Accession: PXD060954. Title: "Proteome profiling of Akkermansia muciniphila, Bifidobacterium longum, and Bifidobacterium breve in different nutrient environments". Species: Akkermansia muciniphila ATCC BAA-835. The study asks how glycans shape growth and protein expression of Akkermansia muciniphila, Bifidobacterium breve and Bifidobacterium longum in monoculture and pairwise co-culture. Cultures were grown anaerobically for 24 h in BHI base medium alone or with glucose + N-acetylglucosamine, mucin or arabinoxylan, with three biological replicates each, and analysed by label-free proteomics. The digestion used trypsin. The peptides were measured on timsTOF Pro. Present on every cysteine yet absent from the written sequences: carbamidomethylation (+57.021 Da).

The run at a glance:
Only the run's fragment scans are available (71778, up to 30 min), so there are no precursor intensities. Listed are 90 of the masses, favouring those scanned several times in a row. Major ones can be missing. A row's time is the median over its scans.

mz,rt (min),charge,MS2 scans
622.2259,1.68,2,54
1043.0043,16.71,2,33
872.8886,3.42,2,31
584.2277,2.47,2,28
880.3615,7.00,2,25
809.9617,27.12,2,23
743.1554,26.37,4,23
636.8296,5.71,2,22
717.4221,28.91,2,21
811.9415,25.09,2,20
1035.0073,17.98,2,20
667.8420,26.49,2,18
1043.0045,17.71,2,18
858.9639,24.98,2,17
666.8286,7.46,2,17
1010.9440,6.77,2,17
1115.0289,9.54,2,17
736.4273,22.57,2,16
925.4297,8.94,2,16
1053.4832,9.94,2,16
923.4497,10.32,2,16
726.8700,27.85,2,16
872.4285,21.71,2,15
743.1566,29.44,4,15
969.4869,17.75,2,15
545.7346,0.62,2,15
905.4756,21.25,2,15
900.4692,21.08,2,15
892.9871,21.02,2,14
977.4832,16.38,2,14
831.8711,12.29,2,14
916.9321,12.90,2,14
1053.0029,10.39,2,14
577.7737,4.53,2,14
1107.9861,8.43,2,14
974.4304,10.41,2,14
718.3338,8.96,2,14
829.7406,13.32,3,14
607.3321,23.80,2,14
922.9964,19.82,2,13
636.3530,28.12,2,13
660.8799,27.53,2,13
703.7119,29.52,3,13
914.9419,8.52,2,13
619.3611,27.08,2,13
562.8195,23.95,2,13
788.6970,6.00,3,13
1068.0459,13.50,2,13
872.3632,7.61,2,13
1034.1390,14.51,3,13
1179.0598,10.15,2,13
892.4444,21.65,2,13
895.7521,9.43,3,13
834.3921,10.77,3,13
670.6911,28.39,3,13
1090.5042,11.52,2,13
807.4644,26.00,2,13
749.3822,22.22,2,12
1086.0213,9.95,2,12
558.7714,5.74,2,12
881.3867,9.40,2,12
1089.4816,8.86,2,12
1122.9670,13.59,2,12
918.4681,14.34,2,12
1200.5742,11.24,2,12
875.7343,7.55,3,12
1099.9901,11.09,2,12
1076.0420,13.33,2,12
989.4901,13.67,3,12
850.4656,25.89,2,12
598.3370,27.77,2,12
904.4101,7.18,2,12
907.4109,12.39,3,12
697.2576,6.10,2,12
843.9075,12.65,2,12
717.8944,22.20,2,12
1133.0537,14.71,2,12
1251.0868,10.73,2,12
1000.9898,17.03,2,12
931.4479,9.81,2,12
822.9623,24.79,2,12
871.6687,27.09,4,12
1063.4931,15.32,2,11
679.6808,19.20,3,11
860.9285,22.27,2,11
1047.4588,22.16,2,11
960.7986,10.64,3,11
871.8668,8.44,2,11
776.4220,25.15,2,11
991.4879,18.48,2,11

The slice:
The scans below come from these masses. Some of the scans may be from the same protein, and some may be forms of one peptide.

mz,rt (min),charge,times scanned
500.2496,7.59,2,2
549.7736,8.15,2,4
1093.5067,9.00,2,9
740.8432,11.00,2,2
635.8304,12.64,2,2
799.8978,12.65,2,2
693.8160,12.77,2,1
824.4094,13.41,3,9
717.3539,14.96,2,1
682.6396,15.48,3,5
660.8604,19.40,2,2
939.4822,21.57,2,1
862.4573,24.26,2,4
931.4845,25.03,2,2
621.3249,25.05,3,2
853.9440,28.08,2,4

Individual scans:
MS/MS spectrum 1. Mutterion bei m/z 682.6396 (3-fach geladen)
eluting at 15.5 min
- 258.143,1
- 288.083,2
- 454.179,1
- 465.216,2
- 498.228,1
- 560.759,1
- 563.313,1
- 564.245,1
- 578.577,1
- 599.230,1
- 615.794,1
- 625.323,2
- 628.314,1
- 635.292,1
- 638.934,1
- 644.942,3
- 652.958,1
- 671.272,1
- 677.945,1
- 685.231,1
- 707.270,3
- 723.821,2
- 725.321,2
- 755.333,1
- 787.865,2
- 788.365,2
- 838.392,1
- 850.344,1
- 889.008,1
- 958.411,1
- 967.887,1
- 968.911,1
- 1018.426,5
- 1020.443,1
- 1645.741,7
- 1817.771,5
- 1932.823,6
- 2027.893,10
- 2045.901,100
Peak labels: -
Candidate: unassigned

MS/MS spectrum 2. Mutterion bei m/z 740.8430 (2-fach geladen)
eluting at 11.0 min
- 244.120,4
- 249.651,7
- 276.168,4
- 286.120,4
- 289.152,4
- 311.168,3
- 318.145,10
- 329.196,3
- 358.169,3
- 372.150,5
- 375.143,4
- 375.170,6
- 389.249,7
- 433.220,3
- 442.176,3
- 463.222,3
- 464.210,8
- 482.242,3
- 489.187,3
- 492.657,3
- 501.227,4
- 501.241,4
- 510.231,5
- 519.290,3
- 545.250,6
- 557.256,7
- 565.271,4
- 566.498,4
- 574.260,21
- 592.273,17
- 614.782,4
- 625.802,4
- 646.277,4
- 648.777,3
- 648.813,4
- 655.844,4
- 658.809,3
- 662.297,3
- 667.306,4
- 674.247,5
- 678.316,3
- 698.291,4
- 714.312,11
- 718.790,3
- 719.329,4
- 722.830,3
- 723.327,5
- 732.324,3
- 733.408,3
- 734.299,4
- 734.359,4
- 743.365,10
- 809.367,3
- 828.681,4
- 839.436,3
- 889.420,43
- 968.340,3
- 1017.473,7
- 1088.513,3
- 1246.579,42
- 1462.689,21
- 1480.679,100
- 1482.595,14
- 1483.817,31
Peak labels:
m/z 276.168: y2
m/z 389.249: y3
m/z 678.316: y5
m/z 889.420: y7
m/z 1017.473: y8
m/z 1088.513: y9
m/z 1246.579: y11
m/z 667.306: y12^2+
m/z 464.210: b5
m/z 592.273: b6
m/z 614.782: y11-H2O^2+
m/z 658.809: y12-NH3^2+
m/z 318.145: b3-H2O
m/z 375.170: b4-H2O
m/z 574.260: b6-H2O
m/z 732.324: prec-NH3^2+
m/z 1480.679: prec
m/z 358.169: TGAQ internal
Candidate: FSTGAQPNCEITR
How sure: 99%
Protein: Probable peptidoglycan glycosyltransferase FtsW (Amuc_0658, B2UPW0)

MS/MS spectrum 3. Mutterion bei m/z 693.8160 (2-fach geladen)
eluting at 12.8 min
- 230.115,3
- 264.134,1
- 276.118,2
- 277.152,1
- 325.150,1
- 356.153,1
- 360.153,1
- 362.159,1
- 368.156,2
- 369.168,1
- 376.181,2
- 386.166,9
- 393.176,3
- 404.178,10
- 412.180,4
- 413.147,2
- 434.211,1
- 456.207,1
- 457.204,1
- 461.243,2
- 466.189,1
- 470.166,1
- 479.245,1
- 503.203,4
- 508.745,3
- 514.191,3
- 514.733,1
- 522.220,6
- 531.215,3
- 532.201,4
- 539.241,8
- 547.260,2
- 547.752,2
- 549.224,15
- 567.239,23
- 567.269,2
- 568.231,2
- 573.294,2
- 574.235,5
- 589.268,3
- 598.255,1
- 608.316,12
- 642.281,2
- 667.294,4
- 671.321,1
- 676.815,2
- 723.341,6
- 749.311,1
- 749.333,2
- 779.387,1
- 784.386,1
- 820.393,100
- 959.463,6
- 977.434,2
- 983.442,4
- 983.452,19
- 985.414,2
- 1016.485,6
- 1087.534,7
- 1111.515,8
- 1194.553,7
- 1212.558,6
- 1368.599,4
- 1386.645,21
Peak labels: -
Candidate: not identified

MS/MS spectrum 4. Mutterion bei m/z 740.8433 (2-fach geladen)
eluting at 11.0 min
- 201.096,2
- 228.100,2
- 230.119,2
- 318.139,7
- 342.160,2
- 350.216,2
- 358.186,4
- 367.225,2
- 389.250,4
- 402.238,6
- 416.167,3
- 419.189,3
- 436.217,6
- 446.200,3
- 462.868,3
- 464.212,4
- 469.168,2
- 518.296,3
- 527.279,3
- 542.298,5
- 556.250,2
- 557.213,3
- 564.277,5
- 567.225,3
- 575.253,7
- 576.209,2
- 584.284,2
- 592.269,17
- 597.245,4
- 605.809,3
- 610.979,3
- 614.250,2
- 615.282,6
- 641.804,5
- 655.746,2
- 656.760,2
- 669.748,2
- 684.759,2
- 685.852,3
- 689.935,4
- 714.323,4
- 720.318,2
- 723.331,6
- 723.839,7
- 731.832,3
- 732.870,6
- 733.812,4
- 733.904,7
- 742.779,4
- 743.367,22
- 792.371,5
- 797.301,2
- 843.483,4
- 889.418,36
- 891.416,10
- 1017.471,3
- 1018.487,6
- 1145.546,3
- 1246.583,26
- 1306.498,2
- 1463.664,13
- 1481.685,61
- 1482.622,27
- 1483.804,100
The same precursor as scan 2 and at about the same time. Recurring here: that scan's b5, b6, y3, y7, y8 and y11.
Peak labels:
m/z 389.250: y3
m/z 518.296: y4
m/z 792.371: y6
m/z 889.418: y7
m/z 1017.471: y8
m/z 1145.546: y10
m/z 1246.583: y11
m/z 464.212: b5
m/z 592.269: b6
m/z 564.277: y10-H2O^2+
m/z 615.282: y11-NH3^2+
m/z 318.139: b3-H2O
m/z 446.200: b5-H2O
m/z 575.253: b6-NH3
m/z 436.217: a5
m/z 731.832: prec-H2O^2+
Candidate: FSTGAQPNCEITR
How sure: 99%
Protein: Probable peptidoglycan glycosyltransferase FtsW (Amuc_0658, B2UPW0)

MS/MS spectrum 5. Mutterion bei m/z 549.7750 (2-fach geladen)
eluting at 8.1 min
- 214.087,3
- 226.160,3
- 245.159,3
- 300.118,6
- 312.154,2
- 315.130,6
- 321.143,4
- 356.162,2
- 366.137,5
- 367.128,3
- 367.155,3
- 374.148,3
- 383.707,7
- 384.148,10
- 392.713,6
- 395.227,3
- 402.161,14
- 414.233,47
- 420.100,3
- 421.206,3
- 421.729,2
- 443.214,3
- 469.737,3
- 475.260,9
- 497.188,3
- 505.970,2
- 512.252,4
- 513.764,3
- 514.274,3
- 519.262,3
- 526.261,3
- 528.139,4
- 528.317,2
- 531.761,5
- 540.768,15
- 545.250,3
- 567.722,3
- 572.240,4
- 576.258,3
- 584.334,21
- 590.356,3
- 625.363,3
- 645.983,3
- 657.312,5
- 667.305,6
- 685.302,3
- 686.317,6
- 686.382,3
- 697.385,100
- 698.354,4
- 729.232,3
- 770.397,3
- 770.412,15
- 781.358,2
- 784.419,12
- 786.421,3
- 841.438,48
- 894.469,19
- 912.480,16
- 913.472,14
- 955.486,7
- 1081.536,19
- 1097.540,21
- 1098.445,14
Peak labels: -
Candidate: none found

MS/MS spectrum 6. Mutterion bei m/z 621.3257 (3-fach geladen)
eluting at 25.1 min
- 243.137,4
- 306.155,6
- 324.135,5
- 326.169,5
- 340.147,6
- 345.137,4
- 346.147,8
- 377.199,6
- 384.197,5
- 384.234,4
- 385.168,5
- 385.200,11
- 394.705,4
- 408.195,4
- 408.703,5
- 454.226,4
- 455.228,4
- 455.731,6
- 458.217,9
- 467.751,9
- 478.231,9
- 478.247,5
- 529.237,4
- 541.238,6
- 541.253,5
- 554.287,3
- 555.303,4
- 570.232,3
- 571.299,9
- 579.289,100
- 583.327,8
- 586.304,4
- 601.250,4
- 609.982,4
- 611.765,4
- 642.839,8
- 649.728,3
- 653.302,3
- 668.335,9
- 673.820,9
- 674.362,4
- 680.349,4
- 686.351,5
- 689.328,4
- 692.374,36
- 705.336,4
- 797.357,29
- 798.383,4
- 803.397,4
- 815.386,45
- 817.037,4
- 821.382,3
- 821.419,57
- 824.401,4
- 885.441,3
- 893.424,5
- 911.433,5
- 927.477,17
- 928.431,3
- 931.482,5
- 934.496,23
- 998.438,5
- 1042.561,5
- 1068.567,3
Peak labels:
m/z 306.155: y2
m/z 377.199: y3
m/z 478.247: y4
m/z 579.289: y5
m/z 692.374: y6
m/z 821.419: y7
m/z 934.496: y8
m/z 467.751: y8^2+
m/z 686.351: b6
m/z 815.386: b7
m/z 674.362: y6-H2O
m/z 803.397: y7-H2O
m/z 454.226: b4-NH3
m/z 554.287: b5-H2O
m/z 668.335: b6-H2O
m/z 911.433: b8-NH3
m/z 931.482: prec^2+
m/z 345.137: TNE internal
Candidate: QTQITNELLEITTAMR
How sure: 99%
Protein: ATP synthase gamma chain (atpG, B2UNX5)

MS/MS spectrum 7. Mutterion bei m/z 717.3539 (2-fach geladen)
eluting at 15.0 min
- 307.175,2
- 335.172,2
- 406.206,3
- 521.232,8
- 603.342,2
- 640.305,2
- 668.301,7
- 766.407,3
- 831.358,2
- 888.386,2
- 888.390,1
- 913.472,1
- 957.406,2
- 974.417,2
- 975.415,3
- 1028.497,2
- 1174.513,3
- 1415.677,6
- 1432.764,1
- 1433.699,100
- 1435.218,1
Peak labels: -
Candidate: not identified

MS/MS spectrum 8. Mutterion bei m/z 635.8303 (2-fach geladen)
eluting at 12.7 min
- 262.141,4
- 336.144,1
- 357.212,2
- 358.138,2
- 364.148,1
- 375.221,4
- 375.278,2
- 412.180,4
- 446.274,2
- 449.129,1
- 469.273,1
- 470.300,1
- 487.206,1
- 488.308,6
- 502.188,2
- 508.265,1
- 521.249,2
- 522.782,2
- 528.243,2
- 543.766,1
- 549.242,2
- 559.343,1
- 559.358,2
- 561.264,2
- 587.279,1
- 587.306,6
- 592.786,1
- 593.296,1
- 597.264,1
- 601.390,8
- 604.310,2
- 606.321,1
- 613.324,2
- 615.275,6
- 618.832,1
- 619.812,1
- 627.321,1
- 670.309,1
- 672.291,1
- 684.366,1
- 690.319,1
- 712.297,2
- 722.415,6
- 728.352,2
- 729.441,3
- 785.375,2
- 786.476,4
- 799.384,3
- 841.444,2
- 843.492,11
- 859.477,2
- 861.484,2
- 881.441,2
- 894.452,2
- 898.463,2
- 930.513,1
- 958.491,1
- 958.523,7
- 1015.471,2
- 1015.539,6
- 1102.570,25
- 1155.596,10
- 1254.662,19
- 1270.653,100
Peak labels:
m/z 446.274: y4
m/z 559.358: y5
m/z 722.415: y6
m/z 859.477: y7
m/z 930.513: y8
m/z 522.782: y9^2+
m/z 587.306: y10^2+
m/z 412.180: b4
m/z 549.242: b5
m/z 712.297: b6
m/z 1155.596: y10-H2O
m/z 521.249: a5
m/z 627.321: prec-NH3^2+
m/z 1270.653: prec
Candidate: PENAHYITIGR
How sure: 90%
Protein: ATP synthase gamma chain (atpG, B2UNX5)

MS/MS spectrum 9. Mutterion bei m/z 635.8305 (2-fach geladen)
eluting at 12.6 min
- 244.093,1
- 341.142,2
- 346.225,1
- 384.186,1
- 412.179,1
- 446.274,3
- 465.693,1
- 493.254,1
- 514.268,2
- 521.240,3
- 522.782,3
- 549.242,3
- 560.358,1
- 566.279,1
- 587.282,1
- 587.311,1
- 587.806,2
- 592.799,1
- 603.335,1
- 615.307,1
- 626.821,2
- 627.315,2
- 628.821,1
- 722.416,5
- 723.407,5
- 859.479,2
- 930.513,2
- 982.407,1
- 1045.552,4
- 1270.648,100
Same precursor as scan 8 and at about the same time. Recurring here: scan 8's b4, b5, y4, y6, y7, y8, y9^2+ and y10^2+.
Peak labels:
m/z 446.274: y4
m/z 722.416: y6
m/z 859.479: y7
m/z 930.513: y8
m/z 522.782: y9^2+
m/z 587.311: y10^2+
m/z 341.142: b3
m/z 412.179: b4
m/z 549.242: b5
m/z 514.268: y9-NH3^2+
m/z 384.186: a4
m/z 626.821: prec-H2O^2+
m/z 627.315: prec-NH3^2+
m/z 1270.648: prec
Candidate: PENAHYITIGR
How sure: 99%
Protein: ATP synthase gamma chain (atpG, B2UNX5)

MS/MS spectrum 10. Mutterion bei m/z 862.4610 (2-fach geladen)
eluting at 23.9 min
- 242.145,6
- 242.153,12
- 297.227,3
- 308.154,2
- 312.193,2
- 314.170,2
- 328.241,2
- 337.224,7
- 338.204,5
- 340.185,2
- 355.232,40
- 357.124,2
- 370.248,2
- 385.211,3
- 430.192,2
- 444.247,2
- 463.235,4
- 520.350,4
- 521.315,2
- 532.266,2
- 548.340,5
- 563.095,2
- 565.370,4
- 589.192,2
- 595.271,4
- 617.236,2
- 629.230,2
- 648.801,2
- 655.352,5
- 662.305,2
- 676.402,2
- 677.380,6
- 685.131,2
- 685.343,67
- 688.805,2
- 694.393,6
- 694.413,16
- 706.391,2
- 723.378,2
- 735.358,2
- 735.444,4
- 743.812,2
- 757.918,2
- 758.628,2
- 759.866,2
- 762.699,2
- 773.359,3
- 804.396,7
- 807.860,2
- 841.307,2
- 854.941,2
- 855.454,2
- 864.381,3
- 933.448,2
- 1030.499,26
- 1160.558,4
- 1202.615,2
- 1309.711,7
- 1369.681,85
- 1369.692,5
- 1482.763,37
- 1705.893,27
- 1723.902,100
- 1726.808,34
Peak labels:
m/z 463.235: y4
m/z 804.396: y7
m/z 933.448: y8
m/z 1030.499: y9
m/z 1369.681: y12
m/z 685.343: y12^2+
m/z 1482.763: y13
m/z 242.153: b2
m/z 355.232: b3
m/z 565.370: b5
m/z 694.413: b6
m/z 337.224: b3-H2O
m/z 338.204: b3-NH3
m/z 548.340: b5-NH3
m/z 676.402: b6-H2O
m/z 677.380: b6-NH3
m/z 1723.902: prec
m/z 340.185: PIE internal
Candidate: QLLPIEPEPLMNMAK
How sure: 99%
Protein: ATP synthase gamma chain (atpG, B2UNX5)

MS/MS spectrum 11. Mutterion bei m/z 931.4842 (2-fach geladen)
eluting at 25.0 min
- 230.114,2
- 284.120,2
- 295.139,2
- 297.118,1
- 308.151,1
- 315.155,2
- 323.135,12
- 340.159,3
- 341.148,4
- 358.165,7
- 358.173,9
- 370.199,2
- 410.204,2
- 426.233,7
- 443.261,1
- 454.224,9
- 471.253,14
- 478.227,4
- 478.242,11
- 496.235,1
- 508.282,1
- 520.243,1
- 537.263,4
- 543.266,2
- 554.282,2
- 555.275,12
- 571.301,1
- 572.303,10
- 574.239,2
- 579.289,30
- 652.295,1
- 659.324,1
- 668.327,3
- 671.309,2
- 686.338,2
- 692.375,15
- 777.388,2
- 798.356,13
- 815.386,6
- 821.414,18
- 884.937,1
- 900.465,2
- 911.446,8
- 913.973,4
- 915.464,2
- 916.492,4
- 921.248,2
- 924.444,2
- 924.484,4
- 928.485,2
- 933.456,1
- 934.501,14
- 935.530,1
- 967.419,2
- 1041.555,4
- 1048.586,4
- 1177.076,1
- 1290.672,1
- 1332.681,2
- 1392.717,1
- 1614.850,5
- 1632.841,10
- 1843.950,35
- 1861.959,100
Same neutral mass as scan 6, at another charge and at about the same time. Shared peaks include that scan's b6, b7, y4, y5, y6, y7 and y8.
Peak labels:
m/z 478.242: y4
m/z 579.289: y5
m/z 692.375: y6
m/z 821.414: y7
m/z 934.501: y8
m/z 1290.672: y11
m/z 1632.841: y14
m/z 230.114: b2
m/z 358.173: b3
m/z 471.253: b4
m/z 572.303: b5
m/z 686.338: b6
m/z 815.386: b7
m/z 928.485: b8
m/z 1041.555: b9
m/z 916.492: y8-H2O
m/z 1614.850: y14-H2O
m/z 340.159: b3-H2O
m/z 341.148: b3-NH3
m/z 454.224: b4-NH3
m/z 555.275: b5-NH3
m/z 668.327: b6-H2O
m/z 798.356: b7-NH3
m/z 911.446: b8-NH3
m/z 443.261: a4
m/z 1861.959: prec
Candidate: QTQITNELLEITTAMR
How sure: 99%
Protein: ATP synthase gamma chain (atpG, B2UNX5)

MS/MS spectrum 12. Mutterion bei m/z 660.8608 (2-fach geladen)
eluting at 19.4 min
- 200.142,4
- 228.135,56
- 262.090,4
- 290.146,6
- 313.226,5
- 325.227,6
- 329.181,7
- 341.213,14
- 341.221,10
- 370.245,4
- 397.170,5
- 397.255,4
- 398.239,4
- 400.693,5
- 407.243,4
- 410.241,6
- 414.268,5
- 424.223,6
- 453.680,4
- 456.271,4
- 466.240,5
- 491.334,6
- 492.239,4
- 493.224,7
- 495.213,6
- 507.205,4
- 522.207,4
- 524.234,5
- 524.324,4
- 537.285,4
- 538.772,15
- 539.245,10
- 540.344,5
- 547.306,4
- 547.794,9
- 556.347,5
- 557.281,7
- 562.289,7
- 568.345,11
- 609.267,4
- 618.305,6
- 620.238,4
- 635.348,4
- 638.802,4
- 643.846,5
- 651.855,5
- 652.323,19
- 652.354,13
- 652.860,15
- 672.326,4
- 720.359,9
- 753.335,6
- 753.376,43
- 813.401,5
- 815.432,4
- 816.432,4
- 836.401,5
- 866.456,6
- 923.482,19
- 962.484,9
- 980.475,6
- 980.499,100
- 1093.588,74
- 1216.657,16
Peak labels:
m/z 424.223: y3
m/z 539.245: y4
m/z 652.323: y5
m/z 753.376: y6
m/z 866.456: y7
m/z 923.482: y8
m/z 980.499: y9
m/z 1093.588: y10
m/z 547.306: y10^2+
m/z 228.135: b2
m/z 341.221: b3
m/z 398.239: b4
m/z 568.345: b6
m/z 962.484: y9-H2O
m/z 200.142: a2
m/z 313.226: a3
m/z 370.245: a4
m/z 651.855: prec-H2O^2+
m/z 652.354: prec-NH3^2+
m/z 329.181: GGLT internal
m/z 652.860: prec-NH3^2+ iso1
Candidate: NIIGGLTLDYNK
How sure: 99%
Protein: ATP synthase gamma chain (atpG, B2UNX5)

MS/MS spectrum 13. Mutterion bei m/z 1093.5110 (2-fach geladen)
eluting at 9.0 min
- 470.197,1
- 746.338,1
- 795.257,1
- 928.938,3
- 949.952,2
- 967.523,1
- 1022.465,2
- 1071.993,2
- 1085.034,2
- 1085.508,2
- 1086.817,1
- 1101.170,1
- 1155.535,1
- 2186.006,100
Peak labels: -
Candidate: no reliable match

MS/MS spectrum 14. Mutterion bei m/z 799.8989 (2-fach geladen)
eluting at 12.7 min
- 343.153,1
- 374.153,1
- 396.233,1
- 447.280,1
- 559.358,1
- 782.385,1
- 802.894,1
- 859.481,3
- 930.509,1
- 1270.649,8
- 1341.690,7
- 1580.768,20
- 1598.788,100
Against scan 8, the neutral mass is about 328.14 Da heavier. Shared peaks include scan 8's y5, y7 and y8.
Peak labels:
m/z 559.358: y5
m/z 859.481: y7
m/z 930.509: y8
m/z 1270.649: y11
m/z 1341.690: y12
m/z 1598.788: prec
Candidate: EQAPENAHYITIGR
How sure: 90%
Protein: ATP synthase gamma chain (atpG, B2UNX5)

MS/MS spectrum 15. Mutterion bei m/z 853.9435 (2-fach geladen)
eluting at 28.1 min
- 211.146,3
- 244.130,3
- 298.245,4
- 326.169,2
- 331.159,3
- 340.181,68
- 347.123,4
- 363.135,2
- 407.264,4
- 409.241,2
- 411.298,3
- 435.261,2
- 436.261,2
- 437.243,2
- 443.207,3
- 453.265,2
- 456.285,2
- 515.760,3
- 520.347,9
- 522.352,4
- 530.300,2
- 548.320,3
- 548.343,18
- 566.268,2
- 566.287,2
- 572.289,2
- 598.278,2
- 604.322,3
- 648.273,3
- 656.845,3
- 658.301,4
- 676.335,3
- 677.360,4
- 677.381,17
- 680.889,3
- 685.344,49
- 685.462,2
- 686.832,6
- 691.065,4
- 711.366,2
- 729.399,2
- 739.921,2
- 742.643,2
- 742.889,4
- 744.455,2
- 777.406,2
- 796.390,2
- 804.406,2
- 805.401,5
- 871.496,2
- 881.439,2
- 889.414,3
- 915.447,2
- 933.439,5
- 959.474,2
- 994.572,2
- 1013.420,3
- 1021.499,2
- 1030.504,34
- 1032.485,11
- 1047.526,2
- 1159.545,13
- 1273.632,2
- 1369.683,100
Relative to scan 10, this peptide measures about 17.04 Da lighter. The peaks in common include scan 10's y7, y8, y9, y12 and y12^2+. Moved by the same mass: that scan's b5 to 548.343, b6 to 677.381.
Peak labels:
m/z 804.406: y7
m/z 933.439: y8
m/z 1030.504: y9
m/z 515.760: y9^2+
m/z 1159.545: y10
m/z 1369.683: y12
m/z 685.344: y12^2+
m/z 435.261: b4
m/z 548.343: b5
m/z 677.381: b6
m/z 915.447: y8-H2O
m/z 676.335: y12-H2O^2+
m/z 407.264: a4
m/z 520.347: a5
m/z 658.301: PLMNMA internal
Candidate: (pyro)-QLLPIEPEPLMNMAK
How sure: 90%
Protein: ATP synthase gamma chain (atpG, B2UNX5)

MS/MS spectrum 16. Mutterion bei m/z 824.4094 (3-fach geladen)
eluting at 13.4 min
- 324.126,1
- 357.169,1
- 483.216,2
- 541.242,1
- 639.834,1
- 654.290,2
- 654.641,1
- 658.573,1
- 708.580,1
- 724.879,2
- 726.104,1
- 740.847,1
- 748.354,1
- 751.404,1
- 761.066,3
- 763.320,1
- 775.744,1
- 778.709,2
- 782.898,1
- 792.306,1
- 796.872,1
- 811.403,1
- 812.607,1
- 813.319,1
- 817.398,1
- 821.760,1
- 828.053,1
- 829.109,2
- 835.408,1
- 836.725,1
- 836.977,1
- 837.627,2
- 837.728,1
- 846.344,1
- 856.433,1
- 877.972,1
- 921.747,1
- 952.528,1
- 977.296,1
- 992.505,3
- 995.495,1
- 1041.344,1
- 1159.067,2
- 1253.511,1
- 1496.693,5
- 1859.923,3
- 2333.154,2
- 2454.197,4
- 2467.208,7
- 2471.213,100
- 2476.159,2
Peak labels: -
Candidate: unknown

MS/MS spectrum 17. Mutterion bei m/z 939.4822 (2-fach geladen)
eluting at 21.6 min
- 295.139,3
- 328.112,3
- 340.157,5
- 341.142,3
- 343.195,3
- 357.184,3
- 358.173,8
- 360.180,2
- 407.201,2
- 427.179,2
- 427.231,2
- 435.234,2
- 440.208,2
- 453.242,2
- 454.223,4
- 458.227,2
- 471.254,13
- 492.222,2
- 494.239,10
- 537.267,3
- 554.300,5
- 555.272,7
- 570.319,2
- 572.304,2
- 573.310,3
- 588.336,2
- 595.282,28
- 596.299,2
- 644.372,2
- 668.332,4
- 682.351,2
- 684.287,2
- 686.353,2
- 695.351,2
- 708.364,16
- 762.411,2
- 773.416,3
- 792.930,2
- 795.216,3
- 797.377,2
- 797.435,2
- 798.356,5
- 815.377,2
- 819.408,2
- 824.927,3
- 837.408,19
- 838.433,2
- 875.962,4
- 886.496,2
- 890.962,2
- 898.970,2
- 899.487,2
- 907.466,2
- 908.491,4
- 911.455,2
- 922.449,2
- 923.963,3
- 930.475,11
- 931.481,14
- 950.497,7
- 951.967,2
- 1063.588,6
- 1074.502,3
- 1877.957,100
Compared with scan 6, the neutral mass is about 15.99 Da heavier. The peaks in common include that scan's b6 and b7. Shifted by that mass: scan 6's y4 to 494.239, y5 to 595.282, y6 to 708.364, y7 to 837.408, y8 to 950.497.
Peak labels:
m/z 494.239: y4
m/z 595.282: y5
m/z 708.364: y6
m/z 837.408: y7
m/z 950.497: y8
m/z 1063.588: y9
m/z 824.927: y14^2+
m/z 358.173: b3
m/z 471.254: b4
m/z 572.304: b5
m/z 686.353: b6
m/z 815.377: b7
m/z 644.372: y6-CH4SO
m/z 773.416: y7-CH4SO
m/z 819.408: y7-H2O
m/z 886.496: y8-CH4SO
m/z 695.351: y12-H2O^2+
m/z 792.930: y14-CH4SO^2+
m/z 340.157: b3-H2O
m/z 341.142: b3-NH3
m/z 453.242: b4-H2O
m/z 454.223: b4-NH3
m/z 554.300: b5-H2O
m/z 555.272: b5-NH3
m/z 668.332: b6-H2O
m/z 797.377: b7-H2O
m/z 798.356: b7-NH3
m/z 911.455: b8-NH3
m/z 930.475: prec-H2O^2+
m/z 1877.957: prec
m/z 343.195: TQI internal
m/z 458.227: ITNE internal
Candidate: QTQITNELLEITTAM(ox)R
How sure: 99%
Protein: ATP synthase gamma chain (atpG, B2UNX5)

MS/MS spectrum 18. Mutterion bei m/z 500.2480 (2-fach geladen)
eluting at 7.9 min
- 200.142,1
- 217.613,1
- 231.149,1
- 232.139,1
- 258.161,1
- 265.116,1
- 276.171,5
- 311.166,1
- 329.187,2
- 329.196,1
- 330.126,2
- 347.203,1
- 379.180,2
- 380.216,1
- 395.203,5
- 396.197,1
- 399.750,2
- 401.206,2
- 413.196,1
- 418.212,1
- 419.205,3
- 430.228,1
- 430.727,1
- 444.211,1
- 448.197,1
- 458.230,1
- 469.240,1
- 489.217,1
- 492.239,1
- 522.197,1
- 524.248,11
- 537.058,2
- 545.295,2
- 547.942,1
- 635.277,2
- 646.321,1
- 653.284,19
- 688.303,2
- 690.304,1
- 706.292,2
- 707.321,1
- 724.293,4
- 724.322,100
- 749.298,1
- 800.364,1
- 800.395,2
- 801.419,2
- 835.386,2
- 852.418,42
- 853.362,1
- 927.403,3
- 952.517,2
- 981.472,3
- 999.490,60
Peak labels:
m/z 232.139: y2
m/z 395.203: y3
m/z 524.248: y4
m/z 653.284: y5
m/z 724.322: y6
m/z 852.418: y7
m/z 276.171: b2
m/z 347.203: b3
m/z 413.196: b7^2+
m/z 635.277: y5-H2O
m/z 835.386: y7-NH3
m/z 258.161: b2-H2O
m/z 329.196: b3-H2O
m/z 999.490: prec
m/z 330.126: AEE internal
Candidate: FKAEEYGR
How sure: 99%
Protein: ATP synthase gamma chain (atpG, B2UNX5)

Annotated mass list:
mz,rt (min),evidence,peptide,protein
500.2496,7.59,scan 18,FKAEEYGR,atpG
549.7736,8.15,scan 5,unlabelled,-
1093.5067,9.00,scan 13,unlabelled,-
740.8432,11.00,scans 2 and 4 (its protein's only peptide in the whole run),FSTGAQPNCEITR,Probable peptidoglycan glycosyltransferase FtsW (B2UPW0) (rests on one peptide)
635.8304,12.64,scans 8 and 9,PENAHYITIGR,atpG
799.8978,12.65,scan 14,EQAPENAHYITIGR,atpG
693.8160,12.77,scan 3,unlabelled,-
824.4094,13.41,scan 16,unlabelled,-
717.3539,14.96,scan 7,unlabelled,-
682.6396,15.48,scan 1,unlabelled,-
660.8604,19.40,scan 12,NIIGGLTLDYNK,atpG
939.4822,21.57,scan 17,QTQITNELLEITTAM(ox)R,atpG
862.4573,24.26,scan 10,QLLPIEPEPLMNMAK,atpG
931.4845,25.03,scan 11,QTQITNELLEITTAMR,atpG
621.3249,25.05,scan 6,QTQITNELLEITTAMR,atpG
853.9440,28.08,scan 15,(pyro)-QLLPIEPEPLMNMAK,atpG

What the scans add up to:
- Scans 6, 8, 9, 10, 11, 12, 14, 15, 17 and 18: 6 peptides of ATP synthase gamma chain (atpG, B2UNX5). These scans cover residues 100-113, 152-159, 179-193, 258-269 and 272-287 of its 290 residues.